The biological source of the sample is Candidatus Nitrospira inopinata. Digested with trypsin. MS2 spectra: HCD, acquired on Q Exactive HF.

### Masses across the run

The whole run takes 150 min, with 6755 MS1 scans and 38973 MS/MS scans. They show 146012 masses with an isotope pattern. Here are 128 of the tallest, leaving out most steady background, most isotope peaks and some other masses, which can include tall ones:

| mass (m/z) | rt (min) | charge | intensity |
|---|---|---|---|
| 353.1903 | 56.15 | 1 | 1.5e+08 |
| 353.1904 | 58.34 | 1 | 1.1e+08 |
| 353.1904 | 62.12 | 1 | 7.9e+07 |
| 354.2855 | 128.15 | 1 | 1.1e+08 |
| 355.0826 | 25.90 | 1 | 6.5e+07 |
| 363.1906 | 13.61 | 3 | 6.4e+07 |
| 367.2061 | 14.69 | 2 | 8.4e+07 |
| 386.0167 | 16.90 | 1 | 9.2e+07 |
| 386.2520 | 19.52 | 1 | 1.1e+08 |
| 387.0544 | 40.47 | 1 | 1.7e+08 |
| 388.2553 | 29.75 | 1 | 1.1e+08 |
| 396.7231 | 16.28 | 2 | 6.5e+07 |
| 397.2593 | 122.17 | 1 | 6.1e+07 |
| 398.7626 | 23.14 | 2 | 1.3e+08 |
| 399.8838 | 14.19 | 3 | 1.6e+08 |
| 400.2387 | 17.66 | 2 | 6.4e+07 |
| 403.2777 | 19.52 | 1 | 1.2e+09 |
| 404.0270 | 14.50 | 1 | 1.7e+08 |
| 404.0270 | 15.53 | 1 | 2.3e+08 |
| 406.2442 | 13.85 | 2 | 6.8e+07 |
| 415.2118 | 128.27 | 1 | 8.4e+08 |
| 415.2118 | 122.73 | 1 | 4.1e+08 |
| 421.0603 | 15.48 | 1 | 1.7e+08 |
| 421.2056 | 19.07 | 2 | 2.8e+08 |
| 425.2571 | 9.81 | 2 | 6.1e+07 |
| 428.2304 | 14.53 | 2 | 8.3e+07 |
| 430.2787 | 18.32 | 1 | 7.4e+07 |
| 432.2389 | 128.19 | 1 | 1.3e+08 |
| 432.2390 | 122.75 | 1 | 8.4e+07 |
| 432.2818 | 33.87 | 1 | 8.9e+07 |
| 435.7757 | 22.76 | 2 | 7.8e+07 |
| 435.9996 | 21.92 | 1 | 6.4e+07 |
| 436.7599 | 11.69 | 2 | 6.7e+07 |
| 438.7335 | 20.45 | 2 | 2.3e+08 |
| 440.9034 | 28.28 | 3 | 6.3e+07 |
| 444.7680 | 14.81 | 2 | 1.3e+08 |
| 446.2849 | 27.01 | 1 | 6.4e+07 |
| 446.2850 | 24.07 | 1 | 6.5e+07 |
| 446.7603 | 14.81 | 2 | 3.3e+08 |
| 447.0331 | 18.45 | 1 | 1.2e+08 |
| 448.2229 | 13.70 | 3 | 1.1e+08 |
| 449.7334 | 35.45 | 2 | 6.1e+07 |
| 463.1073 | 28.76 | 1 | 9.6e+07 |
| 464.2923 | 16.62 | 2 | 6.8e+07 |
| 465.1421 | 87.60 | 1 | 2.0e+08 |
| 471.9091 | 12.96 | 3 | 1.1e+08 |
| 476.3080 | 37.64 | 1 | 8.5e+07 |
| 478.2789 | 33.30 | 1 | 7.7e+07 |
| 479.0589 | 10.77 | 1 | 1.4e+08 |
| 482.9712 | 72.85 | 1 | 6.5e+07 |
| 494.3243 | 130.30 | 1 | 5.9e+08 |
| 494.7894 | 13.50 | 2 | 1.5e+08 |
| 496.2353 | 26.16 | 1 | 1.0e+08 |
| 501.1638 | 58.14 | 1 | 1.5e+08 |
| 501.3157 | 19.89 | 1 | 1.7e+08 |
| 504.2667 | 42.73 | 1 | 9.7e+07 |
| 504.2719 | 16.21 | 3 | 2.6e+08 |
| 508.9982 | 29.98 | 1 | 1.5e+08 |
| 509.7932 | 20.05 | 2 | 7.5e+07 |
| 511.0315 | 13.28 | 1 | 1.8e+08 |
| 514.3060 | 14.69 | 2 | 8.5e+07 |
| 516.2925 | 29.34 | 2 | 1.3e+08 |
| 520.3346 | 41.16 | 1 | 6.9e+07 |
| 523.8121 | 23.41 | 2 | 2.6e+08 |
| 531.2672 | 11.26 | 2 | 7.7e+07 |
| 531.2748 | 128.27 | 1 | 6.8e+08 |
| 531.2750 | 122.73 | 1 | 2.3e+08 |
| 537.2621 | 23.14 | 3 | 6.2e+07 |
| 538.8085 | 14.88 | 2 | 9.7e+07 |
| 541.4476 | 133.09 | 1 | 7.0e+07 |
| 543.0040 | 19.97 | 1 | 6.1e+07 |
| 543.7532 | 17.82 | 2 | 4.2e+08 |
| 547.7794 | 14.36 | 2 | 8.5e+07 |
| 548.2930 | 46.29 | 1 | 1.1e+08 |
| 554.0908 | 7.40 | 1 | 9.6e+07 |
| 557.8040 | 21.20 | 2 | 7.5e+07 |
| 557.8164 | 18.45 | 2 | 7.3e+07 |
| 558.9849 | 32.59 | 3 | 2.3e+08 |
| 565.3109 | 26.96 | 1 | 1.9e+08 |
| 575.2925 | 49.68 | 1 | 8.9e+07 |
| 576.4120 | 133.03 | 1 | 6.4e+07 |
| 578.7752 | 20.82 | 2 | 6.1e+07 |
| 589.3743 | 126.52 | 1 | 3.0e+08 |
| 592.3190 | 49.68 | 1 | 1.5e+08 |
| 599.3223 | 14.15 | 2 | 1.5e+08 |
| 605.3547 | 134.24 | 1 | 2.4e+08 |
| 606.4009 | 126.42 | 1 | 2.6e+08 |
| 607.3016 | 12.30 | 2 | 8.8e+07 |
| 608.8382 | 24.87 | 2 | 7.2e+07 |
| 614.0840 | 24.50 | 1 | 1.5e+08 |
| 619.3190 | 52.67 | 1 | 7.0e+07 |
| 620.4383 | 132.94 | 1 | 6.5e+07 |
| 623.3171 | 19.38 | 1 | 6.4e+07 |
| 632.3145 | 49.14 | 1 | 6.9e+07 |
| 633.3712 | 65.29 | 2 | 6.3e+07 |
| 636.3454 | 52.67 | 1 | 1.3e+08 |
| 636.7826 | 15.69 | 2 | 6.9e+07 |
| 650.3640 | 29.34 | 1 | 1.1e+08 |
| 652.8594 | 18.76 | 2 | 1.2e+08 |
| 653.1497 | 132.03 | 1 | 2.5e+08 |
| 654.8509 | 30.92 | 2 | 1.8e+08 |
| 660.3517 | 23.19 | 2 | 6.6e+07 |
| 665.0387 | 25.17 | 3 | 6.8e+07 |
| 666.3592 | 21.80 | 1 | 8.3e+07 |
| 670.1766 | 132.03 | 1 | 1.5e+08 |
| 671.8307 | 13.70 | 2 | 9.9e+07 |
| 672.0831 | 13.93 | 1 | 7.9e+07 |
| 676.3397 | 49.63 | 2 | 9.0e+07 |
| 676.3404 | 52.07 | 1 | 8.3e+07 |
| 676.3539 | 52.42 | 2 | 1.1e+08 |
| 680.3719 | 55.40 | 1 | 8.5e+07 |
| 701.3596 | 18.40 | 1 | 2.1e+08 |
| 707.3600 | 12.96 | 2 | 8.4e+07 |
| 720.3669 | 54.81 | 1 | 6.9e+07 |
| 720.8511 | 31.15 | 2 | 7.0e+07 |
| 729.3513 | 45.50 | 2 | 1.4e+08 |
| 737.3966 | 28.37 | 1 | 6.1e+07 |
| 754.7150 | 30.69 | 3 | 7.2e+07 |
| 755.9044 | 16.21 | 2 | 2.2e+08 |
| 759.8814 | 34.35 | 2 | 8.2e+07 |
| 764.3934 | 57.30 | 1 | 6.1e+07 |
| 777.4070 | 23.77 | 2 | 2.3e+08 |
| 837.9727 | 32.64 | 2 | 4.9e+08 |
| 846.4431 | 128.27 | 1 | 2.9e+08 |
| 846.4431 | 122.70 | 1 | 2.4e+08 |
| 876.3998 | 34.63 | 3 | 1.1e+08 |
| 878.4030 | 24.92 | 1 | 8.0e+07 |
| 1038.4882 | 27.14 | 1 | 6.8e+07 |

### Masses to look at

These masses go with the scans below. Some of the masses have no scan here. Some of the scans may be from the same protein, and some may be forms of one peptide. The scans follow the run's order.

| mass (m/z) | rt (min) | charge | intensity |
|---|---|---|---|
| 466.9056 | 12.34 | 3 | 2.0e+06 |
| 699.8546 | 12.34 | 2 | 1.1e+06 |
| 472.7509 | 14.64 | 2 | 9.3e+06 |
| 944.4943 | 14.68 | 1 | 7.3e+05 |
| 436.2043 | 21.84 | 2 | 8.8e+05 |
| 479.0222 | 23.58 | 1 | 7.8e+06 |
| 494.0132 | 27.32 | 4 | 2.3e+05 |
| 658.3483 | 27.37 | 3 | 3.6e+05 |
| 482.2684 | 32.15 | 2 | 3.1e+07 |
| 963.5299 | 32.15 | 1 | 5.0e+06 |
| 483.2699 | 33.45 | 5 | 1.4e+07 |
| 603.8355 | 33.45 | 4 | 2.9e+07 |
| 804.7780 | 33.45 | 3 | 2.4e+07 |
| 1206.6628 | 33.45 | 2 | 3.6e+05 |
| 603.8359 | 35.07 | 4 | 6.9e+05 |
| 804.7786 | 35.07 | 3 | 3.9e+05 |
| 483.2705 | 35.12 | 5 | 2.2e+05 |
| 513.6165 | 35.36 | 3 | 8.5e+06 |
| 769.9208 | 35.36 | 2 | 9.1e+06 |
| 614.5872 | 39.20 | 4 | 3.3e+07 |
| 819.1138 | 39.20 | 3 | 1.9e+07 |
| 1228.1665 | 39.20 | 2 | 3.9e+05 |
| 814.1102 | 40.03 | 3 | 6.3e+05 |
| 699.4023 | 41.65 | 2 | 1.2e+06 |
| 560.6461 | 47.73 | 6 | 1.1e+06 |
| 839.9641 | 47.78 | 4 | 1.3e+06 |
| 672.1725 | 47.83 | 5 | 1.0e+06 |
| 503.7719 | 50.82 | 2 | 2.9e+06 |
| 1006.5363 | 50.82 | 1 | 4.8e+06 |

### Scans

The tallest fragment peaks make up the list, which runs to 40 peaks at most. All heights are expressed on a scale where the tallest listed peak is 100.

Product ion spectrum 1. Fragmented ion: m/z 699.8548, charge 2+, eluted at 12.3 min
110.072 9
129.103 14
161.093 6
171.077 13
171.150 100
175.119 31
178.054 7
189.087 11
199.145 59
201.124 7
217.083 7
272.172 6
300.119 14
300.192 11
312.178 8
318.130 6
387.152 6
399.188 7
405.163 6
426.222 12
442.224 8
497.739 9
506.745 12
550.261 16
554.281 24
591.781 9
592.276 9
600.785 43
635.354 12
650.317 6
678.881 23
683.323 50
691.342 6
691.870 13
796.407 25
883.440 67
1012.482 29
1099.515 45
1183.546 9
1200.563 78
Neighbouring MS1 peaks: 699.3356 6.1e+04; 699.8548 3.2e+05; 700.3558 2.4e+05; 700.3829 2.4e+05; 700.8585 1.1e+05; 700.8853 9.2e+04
First choice: VVTSESIEQNHR
Reliability: near certain
Labelled peaks:
  171.150 a2
  1200.563 y10
  883.440 y7
  199.145 b2
  683.323 y5
  1099.515 y9
  600.785 y10^2+
  175.119 y1
  1012.482 y8
  796.407 y6
  554.281 y4
  550.261 y9^2+
  300.119 internal-TSE-18
  171.077 internal-TS-18
  506.745 y8^2+
  426.222 y3
  300.192 b3
  189.087 internal-TS
  592.276 y10-17^2+
  1183.546 y10-17
  591.781 y10-18^2+
  110.072 imm H
  497.739 y8-18^2+
  442.224 y7^2+
  312.178 y2
  201.124 internal-VT
  217.083 internal-SE
  650.317 y11^2+
  161.093 internal-TS-28
  691.342 precursor-17^2+
  405.163 internal-TSES
  318.130 internal-TSE

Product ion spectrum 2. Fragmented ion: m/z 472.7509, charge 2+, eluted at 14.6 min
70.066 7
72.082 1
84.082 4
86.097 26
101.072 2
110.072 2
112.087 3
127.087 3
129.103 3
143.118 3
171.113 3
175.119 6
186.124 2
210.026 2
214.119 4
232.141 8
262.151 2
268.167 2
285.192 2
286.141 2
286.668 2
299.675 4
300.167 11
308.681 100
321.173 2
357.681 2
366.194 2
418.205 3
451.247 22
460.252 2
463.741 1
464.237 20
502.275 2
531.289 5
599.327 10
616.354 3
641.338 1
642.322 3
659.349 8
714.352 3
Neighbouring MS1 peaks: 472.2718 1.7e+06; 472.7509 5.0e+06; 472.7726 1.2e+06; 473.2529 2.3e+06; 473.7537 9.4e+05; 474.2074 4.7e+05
First choice: [Carbamyl]-GLDPTRSR
Reliability: very likely
Labelled peaks:
  308.681 y5^2+
  86.097 imm L/I
  464.237 precursor-17^2+
  300.167 y5-17^2+
  599.327 y5-17
  70.066 imm P
  175.119 y1
  214.119 b2
  299.675 y5-18^2+
  112.087 imm R-17
  616.354 y5
  714.352 y6-17
  366.194 y6^2+
  357.681 y6-17^2+
  186.124 a2
  502.275 y4-17
  262.151 y2
  463.741 precursor-18^2+

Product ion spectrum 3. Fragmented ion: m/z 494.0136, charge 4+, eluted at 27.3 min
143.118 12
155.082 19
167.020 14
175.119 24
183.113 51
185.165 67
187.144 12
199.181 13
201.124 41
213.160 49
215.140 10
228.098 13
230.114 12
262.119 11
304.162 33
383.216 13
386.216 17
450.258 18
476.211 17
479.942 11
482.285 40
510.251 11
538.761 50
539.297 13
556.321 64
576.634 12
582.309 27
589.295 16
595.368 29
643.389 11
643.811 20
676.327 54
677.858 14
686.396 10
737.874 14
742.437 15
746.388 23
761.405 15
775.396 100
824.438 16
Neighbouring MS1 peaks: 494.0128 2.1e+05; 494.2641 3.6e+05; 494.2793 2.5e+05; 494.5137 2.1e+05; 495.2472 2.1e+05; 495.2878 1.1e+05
First choice: EVPGVHVRDEEGLGIRPN
Reliability: very likely
Labelled peaks:
  556.321 y5
  201.124 a2
  582.309 y16^3+
  746.388 y13^2+
  643.811 b12-18^2+
  386.216 y3
  824.438 y15^2+
  677.858 y12^2+
  737.874 b14^2+
  539.297 y5-17
  230.114 y2

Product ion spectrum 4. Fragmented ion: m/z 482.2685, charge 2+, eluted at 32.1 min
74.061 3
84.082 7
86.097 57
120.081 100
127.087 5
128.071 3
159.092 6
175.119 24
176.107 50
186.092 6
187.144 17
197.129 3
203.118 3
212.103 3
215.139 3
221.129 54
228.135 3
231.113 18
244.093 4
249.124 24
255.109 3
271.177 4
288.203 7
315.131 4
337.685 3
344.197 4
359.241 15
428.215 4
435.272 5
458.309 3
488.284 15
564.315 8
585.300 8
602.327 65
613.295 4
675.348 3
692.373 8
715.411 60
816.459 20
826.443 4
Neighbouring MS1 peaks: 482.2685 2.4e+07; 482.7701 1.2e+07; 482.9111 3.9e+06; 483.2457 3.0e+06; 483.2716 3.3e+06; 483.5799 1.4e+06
First choice: FTINEALR
Reliability: near certain
Labelled peaks:
  120.081 imm F
  602.327 y5
  715.411 y6
  86.097 imm L/I
  221.129 a2
  175.119 y1
  249.124 b2
  816.459 y7
  231.113 b2-18
  187.144 internal-TI-28
  488.284 y4
  359.241 y3
  585.300 y5-17
  288.203 y2
  244.093 internal-NE
  315.131 internal-NEA
  428.215 internal-INEA
  271.177 y2-17
  344.197 b3-18
  215.139 internal-TI
  228.135 internal-IN
  197.129 internal-TI-18
  74.061 imm T

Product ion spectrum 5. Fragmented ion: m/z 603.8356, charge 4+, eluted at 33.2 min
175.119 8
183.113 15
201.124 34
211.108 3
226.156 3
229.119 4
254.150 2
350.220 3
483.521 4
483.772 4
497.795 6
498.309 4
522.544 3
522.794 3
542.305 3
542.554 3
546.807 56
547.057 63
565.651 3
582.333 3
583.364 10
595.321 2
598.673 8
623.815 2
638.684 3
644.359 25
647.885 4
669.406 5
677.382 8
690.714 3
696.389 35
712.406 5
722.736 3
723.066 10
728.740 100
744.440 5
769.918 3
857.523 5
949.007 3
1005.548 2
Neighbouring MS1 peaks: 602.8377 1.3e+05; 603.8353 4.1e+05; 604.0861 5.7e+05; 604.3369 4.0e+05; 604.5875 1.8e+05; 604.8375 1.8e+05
First choice: EVPGVHVRDEEGLGIRPNIGIR
Reliability: near certain
Labelled peaks:
  728.740 y20^3+
  547.057 y20^4+ isotope
  546.807 y20^4+
  696.389 y19^3+
  201.124 a2
  644.359 y17^3+
  583.364 y11^2+
  175.119 y1
  598.673 y16^3+
  677.382 y18^3+
  669.406 y6
  712.406 y13^2+
  647.885 y12^2+
  498.309 y9^2+
  229.119 b2
  565.651 y15^3+
  211.108 b2-18
  522.794 y19^4+ isotope
  769.918 y14^2+
  522.544 y19^4+
  254.150 internal-VPG

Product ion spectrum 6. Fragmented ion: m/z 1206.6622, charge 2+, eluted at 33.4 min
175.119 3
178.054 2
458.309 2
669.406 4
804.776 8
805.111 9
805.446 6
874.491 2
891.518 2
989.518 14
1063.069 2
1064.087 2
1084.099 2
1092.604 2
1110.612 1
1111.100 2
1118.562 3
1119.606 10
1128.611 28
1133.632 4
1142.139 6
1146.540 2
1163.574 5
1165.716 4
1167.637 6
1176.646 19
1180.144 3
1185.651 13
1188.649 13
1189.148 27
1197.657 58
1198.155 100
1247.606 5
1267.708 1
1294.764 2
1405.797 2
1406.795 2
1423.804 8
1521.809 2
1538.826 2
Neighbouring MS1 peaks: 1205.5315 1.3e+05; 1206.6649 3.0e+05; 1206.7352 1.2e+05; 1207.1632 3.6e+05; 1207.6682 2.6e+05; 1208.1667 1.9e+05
First choice: EVPGVHVRDEEGLGIRPNIGIR
Reliability: very likely
Labelled peaks:
  1198.155 precursor-17^2+
  1197.657 precursor-18^2+
  989.518 b9
  1119.606 b21^2+
  1423.804 y13
  1142.139 y21^2+
  1247.606 b11
  1133.632 y21-17^2+
  1165.716 y11
  669.406 y6
  1118.562 b10
  175.119 y1
  1406.795 y13-18 isotope
  1405.797 y13-18
  874.491 b8
  1084.099 y20-17^2+
  1521.809 y14-17
  1294.764 y12
  458.309 y4
  1092.604 y20^2+
  1538.826 y14
  1063.069 b20^2+
  1111.100 b21-17^2+

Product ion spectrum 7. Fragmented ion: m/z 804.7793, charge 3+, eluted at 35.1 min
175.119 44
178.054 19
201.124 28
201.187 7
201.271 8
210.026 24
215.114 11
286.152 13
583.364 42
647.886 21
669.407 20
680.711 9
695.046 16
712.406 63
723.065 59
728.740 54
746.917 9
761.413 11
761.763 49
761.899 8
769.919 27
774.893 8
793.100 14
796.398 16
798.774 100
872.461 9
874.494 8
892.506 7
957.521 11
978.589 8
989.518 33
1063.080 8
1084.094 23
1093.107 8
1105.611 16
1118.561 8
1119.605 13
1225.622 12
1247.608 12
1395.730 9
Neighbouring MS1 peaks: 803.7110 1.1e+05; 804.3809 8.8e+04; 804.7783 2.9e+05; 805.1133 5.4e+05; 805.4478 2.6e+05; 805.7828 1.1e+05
Same neutral mass as scan 5, in a different charge state, but 2 min later. Recurring here: that scan's y1, y6, y11^2+, y12^2+, y13^2+, y14^2+ and y20^3+.
First choice: EVPGVHVRDEEGLGIRPNIGIR
Reliability: very likely
Labelled peaks:
  798.774 precursor-18^3+
  712.406 y13^2+
  728.740 y20^3+
  761.763 y21^3+
  175.119 y1
  583.364 y11^2+
  989.518 b9
  201.124 a2
  769.919 y14^2+
  1084.094 y20-17^2+
  647.886 y12^2+
  669.407 y6
  1119.605 b21^2+
  1247.608 b11
  957.521 y17-17^2+
  761.413 y14-17^2+
  872.461 b16^2+
  874.494 b8
  1118.561 b10
  978.589 y9-17

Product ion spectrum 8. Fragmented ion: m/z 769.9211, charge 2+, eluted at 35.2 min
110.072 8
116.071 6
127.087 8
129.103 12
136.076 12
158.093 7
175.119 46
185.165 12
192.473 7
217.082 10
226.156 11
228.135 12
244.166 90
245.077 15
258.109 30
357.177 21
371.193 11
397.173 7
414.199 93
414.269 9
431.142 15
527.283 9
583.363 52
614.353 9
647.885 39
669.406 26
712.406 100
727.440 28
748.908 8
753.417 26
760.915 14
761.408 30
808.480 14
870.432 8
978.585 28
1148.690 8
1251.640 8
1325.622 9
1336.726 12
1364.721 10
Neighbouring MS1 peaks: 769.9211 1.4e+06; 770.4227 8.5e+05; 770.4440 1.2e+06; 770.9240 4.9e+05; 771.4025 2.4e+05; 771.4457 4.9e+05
Against scan 6, this peptide measures about 873.48 Da lighter. The peaks in common include scan 6's y1 and y6. Moved by the same mass: scan 6's b10 to 245.077 (b2 here).
First choice: DEEGLGIRPNIGIR
Reliability: near certain
Labelled peaks:
  712.406 y13^2+
  583.363 y11^2+
  175.119 y1
  647.885 y12^2+
  761.408 precursor-17^2+
  978.585 y9-17
  669.406 y6
  357.177 internal-EGLG
  245.077 b2
  431.142 b4
  808.480 y7-17
  760.915 precursor-18^2+
  228.135 internal-NI
  1336.726 a13
  217.082 a2
  1364.721 b13
  1148.690 y11-17
  1251.640 b12
  870.432 b8
  158.093 y1-17

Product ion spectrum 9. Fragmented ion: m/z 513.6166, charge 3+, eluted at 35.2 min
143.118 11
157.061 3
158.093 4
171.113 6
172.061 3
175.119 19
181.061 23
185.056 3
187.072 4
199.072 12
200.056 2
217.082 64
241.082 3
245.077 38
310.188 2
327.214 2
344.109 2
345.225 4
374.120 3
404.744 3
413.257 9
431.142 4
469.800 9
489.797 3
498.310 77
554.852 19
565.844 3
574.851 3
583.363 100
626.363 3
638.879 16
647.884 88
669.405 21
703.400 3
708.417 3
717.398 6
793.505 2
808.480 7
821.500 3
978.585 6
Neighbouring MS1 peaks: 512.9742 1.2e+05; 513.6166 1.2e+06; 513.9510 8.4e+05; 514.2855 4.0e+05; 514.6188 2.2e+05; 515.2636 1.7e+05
The same neutral mass as scan 8, at another charge and at about the same time. Recurring here: that scan's b2, b4, y1, y6, y11^2+ and y12^2+.
First choice: DEEGLGIRPNIGIR
Reliability: near certain
Labelled peaks:
  583.363 y11^2+
  647.884 y12^2+
  498.310 y9^2+
  217.082 a2
  245.077 b2
  669.405 y6
  175.119 y1
  554.852 y10^2+
  638.879 y12-18^2+
  143.118 internal-GL-28
  469.800 y8^2+
  413.257 y7^2+
  808.480 y7-17
  978.585 y9-17
  171.113 internal-GL
  431.142 b4
  187.072 internal-EG
  158.093 y1-17
  345.225 y3
  574.851 y11-17^2+
  374.120 b3
  703.400 y13-18^2+
  489.797 y9-17^2+
  404.744 y7-17^2+
  327.214 y3-18

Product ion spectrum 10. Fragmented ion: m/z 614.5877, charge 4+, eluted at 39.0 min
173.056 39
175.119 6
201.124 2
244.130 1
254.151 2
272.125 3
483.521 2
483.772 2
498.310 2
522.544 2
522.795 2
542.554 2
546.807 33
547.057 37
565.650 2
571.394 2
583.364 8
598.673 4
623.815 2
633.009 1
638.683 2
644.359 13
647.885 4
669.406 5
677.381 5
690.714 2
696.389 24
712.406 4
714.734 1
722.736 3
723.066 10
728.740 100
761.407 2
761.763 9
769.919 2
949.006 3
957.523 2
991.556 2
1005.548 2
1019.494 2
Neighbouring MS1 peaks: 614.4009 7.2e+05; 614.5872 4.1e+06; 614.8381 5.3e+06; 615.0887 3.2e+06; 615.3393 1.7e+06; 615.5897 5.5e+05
Compared with scan 7, this peptide measures about 43.01 Da heavier. Shared peaks include scan 7's y1, y6, y11^2+, y12^2+, y13^2+, y14^2+, y20^3+ and y21^3+.
First choice: [Carbamyl]-EVPGVHVRDEEGLGIRPNIGIR
Reliability: very likely
Labelled peaks:
  728.740 y20^3+
  173.056 b1
  547.057 y20^4+ isotope
  546.807 y20^4+
  696.389 y19^3+
  644.359 y17^3+
  761.763 y21^3+
  583.364 y11^2+
  175.119 y1
  677.381 y18^3+
  669.406 y6
  598.673 y16^3+
  647.885 y12^2+
  712.406 y13^2+
  272.125 b2
  769.919 y14^2+
  498.310 y9^2+
  957.523 y17-17^2+
  254.151 internal-VPG
  565.650 y15^3+
  522.544 y19^4+
  522.795 y19^4+ isotope
  244.130 a2

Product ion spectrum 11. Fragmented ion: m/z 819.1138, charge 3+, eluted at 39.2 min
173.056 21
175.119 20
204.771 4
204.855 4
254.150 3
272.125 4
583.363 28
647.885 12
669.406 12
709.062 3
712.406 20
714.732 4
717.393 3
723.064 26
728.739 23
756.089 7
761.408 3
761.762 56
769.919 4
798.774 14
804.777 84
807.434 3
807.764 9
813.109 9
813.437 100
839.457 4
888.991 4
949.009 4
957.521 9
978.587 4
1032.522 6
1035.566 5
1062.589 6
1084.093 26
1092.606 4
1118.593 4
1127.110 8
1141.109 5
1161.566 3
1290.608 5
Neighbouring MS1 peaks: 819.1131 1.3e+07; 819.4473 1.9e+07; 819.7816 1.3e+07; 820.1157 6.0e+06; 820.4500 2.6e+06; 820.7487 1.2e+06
First choice: [Carbamyl]-EVPGVHVRDEEGLGIRPNIGIR
Reliability: toss-up
Labelled peaks:
  813.437 precursor-17^3+
  761.762 y21^3+
  583.363 y11^2+
  1084.093 y20-17^2+
  728.739 y20^3+
  173.056 b1
  175.119 y1
  712.406 y13^2+
  647.885 y12^2+
  669.406 y6
  957.521 y17-17^2+
  813.109 precursor-18^3+
  1032.522 b9
  1141.109 b21^2+
  1290.608 b11
  1035.566 y19-17^2+
  769.919 y14^2+
  1092.606 y20^2+
  272.125 b2
  888.991 y16-17^2+
  978.587 y9-17
  839.457 y15-17^2+
  1161.566 b10
  254.150 internal-VPG

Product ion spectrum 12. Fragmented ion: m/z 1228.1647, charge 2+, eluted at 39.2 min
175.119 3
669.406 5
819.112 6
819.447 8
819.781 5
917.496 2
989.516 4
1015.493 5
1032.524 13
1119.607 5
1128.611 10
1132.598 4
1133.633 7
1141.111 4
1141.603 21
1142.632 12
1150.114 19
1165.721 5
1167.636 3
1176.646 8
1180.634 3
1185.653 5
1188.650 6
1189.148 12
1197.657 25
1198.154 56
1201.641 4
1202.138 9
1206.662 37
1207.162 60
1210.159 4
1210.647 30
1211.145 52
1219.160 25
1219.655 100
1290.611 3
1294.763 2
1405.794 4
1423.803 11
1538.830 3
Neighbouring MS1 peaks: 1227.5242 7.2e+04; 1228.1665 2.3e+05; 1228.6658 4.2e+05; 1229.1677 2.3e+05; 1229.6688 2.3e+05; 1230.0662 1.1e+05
First choice: [Carbamyl]-EVPGVHVRDEEGLGIRPNIGIR
Reliability: long shot
Labelled peaks:
  1219.655 precursor-17^2+
  1219.160 precursor-18^2+
  1032.524 b9
  1423.803 y13
  1133.633 y21-17^2+
  1165.721 y11
  669.406 y6
  1015.493 b9-17
  1132.598 b21-17^2+
  1141.111 b21^2+
  1405.794 y13-18
  1290.611 b11
  175.119 y1
  1538.830 y14
  1294.763 y12
  917.496 b8

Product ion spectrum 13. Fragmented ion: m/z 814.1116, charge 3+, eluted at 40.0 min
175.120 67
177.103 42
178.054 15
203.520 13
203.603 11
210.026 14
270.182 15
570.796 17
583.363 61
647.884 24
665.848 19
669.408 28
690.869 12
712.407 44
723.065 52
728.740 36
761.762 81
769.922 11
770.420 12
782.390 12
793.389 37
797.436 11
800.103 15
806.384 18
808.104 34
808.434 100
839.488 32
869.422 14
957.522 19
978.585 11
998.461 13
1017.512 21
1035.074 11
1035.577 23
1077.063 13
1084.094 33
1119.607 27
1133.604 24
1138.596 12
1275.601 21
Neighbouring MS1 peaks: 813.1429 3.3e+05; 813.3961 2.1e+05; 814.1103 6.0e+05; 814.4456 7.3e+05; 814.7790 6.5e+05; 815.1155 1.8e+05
First choice: no confident match

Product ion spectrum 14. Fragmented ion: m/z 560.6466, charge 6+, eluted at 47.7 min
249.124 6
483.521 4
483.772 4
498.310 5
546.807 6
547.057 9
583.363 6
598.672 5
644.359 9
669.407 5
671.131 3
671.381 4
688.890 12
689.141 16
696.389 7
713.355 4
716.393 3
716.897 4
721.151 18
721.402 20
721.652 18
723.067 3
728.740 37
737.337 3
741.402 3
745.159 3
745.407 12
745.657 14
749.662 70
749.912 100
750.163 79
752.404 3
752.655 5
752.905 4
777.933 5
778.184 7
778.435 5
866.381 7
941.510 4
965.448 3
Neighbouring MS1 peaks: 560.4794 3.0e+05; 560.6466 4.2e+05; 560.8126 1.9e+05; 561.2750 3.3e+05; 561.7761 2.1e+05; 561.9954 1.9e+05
First choice: FTINEALREVPGVHVRDEEGLGIRPNIGIR isolated at M+2
Reliability: very likely
Labelled peaks:
  728.740 y20^3+
  644.359 y17^3+
  696.389 y19^3+
  583.363 y11^2+
  249.124 b2
  498.310 y9^2+
  598.672 y16^3+
  669.407 y6

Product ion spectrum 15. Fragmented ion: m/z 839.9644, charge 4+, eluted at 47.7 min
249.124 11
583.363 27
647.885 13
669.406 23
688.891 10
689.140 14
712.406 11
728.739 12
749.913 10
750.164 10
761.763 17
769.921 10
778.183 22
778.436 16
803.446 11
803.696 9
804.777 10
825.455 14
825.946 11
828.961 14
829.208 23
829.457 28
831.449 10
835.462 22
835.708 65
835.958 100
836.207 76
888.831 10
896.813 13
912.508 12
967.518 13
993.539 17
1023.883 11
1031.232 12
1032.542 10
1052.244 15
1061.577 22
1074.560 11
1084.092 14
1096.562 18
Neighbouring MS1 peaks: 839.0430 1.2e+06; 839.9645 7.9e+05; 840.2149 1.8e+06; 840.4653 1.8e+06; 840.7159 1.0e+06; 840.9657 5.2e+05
Against scan 7, the neutral mass is about 944.51 Da heavier. Recurring here: that scan's y6, y11^2+, y12^2+, y13^2+, y14^2+, y20^3+ and y21^3+.
First choice: FTINEALREVPGVHVRDEEGLGIRPNIGIR
Reliability: very likely
Labelled peaks:
  835.958 precursor-17^4+ isotope
  836.207 precursor-17^4+ 2nd isotope
  835.708 precursor-17^4+
  583.363 y11^2+
  669.406 y6
  1061.577 b29^3+
  835.462 precursor-18^4+
  1096.562 b19^2+
  761.763 y21^3+
  1084.092 y20-17^2+
  896.813 b24^3+
  647.885 y12^2+
  967.518 b17^2+
  728.739 y20^3+
  1074.560 b9
  712.406 y13^2+
  1023.883 b28^3+
  249.124 b2
  769.921 y14^2+
  804.777 y22^3+

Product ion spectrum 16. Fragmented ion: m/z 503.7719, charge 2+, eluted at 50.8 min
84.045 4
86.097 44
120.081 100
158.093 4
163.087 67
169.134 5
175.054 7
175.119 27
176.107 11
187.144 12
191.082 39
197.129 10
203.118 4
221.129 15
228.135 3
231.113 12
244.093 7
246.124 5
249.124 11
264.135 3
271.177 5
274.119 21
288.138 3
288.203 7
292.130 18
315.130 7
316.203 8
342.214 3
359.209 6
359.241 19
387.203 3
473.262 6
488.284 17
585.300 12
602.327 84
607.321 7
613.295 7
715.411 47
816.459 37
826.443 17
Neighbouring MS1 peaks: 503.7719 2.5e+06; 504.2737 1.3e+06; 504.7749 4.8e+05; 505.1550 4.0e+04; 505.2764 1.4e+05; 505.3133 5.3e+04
Against scan 4, the neutral mass is about 43.01 Da heavier. The peaks in common include scan 4's y1, y2, y3, y4, y5, y6 and y7. Shifted by that mass: scan 4's b2 to 292.130.
First choice: [Carbamyl]-FTINEALR
Reliability: very likely
Labelled peaks:
  120.081 imm F
  602.327 y5
  163.087 a1
  715.411 y6
  86.097 imm L/I
  191.082 b1
  816.459 y7
  175.119 y1
  274.119 b2-18
  359.241 y3
  292.130 b2
  488.284 y4
  585.300 y5-17
  288.203 y2
  315.130 internal-NEA
  244.093 internal-NE
  271.177 y2-17
  84.045 imm E-18
  158.093 y1-17
  342.214 y3-17
  228.135 internal-IN
  264.135 a2
  387.203 b3-18

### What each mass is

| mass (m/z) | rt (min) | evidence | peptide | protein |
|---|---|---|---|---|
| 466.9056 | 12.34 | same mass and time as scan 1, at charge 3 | VVTSESIEQNHR | Putative Iron(III) dicitrate transport protein FecA (A0A0S4KUJ1) |
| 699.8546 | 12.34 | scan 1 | VVTSESIEQNHR | Putative Iron(III) dicitrate transport protein FecA (A0A0S4KUJ1) |
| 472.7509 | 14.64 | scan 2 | [Carbamyl]-GLDPTRSR | Putative Iron(III) dicitrate transport protein FecA (A0A0S4KUJ1) |
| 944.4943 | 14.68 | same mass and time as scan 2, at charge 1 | [Carbamyl]-GLDPTRSR | Putative Iron(III) dicitrate transport protein FecA (A0A0S4KUJ1) |
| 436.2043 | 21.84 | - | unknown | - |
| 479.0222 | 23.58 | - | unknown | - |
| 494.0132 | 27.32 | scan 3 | EVPGVHVRDEEGLGIRPN | Putative Iron(III) dicitrate transport protein FecA (A0A0S4KUJ1) |
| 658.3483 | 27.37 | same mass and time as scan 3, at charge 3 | EVPGVHVRDEEGLGIRPN | Putative Iron(III) dicitrate transport protein FecA (A0A0S4KUJ1) |
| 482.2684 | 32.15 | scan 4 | FTINEALR | Putative Iron(III) dicitrate transport protein FecA (A0A0S4KUJ1) |
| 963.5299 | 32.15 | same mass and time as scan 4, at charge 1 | FTINEALR | Putative Iron(III) dicitrate transport protein FecA (A0A0S4KUJ1) |
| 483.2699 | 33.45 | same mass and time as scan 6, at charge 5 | EVPGVHVRDEEGLGIRPNIGIR | Putative Iron(III) dicitrate transport protein FecA (A0A0S4KUJ1) |
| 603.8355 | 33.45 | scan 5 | EVPGVHVRDEEGLGIRPNIGIR | Putative Iron(III) dicitrate transport protein FecA (A0A0S4KUJ1) |
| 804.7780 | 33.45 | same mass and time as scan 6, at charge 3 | EVPGVHVRDEEGLGIRPNIGIR | Putative Iron(III) dicitrate transport protein FecA (A0A0S4KUJ1) |
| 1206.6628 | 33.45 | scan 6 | EVPGVHVRDEEGLGIRPNIGIR | Putative Iron(III) dicitrate transport protein FecA (A0A0S4KUJ1) |
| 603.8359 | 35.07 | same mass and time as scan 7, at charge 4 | EVPGVHVRDEEGLGIRPNIGIR | Putative Iron(III) dicitrate transport protein FecA (A0A0S4KUJ1) |
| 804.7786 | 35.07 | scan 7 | EVPGVHVRDEEGLGIRPNIGIR | Putative Iron(III) dicitrate transport protein FecA (A0A0S4KUJ1) |
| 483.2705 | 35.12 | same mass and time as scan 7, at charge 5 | EVPGVHVRDEEGLGIRPNIGIR | Putative Iron(III) dicitrate transport protein FecA (A0A0S4KUJ1) |
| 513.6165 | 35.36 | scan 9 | DEEGLGIRPNIGIR | Putative Iron(III) dicitrate transport protein FecA (A0A0S4KUJ1) |
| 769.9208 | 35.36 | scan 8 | DEEGLGIRPNIGIR | Putative Iron(III) dicitrate transport protein FecA (A0A0S4KUJ1) |
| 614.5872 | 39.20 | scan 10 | [Carbamyl]-EVPGVHVRDEEGLGIRPNIGIR | Putative Iron(III) dicitrate transport protein FecA (A0A0S4KUJ1) |
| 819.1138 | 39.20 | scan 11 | [Carbamyl]-EVPGVHVRDEEGLGIRPNIGIR (only a guess) | Putative Iron(III) dicitrate transport protein FecA (A0A0S4KUJ1), if the peptide is right |
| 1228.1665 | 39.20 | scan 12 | [Carbamyl]-EVPGVHVRDEEGLGIRPNIGIR (only a guess) | Putative Iron(III) dicitrate transport protein FecA (A0A0S4KUJ1), if the peptide is right |
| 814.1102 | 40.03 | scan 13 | unknown | - |
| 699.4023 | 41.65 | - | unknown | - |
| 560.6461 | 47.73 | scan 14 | FTINEALREVPGVHVRDEEGLGIRPNIGIR isolated at M+2 | Putative Iron(III) dicitrate transport protein FecA (A0A0S4KUJ1) |
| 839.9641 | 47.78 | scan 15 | FTINEALREVPGVHVRDEEGLGIRPNIGIR | Putative Iron(III) dicitrate transport protein FecA (A0A0S4KUJ1) |
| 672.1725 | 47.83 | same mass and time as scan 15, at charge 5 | FTINEALREVPGVHVRDEEGLGIRPNIGIR | Putative Iron(III) dicitrate transport protein FecA (A0A0S4KUJ1) |
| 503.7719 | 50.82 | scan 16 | [Carbamyl]-FTINEALR | Putative Iron(III) dicitrate transport protein FecA (A0A0S4KUJ1) |
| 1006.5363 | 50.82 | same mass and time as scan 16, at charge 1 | [Carbamyl]-FTINEALR | Putative Iron(III) dicitrate transport protein FecA (A0A0S4KUJ1) |

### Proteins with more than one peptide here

- Scans 1, 2, 3, 4, 5, 6, 7, 8, 9, 10, 14, 15 and 16: 7 peptides of Putative Iron(III) dicitrate transport protein FecA (NITINOP_1884, A0A0S4KUJ1, Candidatus Nitrospira). These scans cover residues 95-144 of its 790 residues. Scans 11 and 12 may belong here too.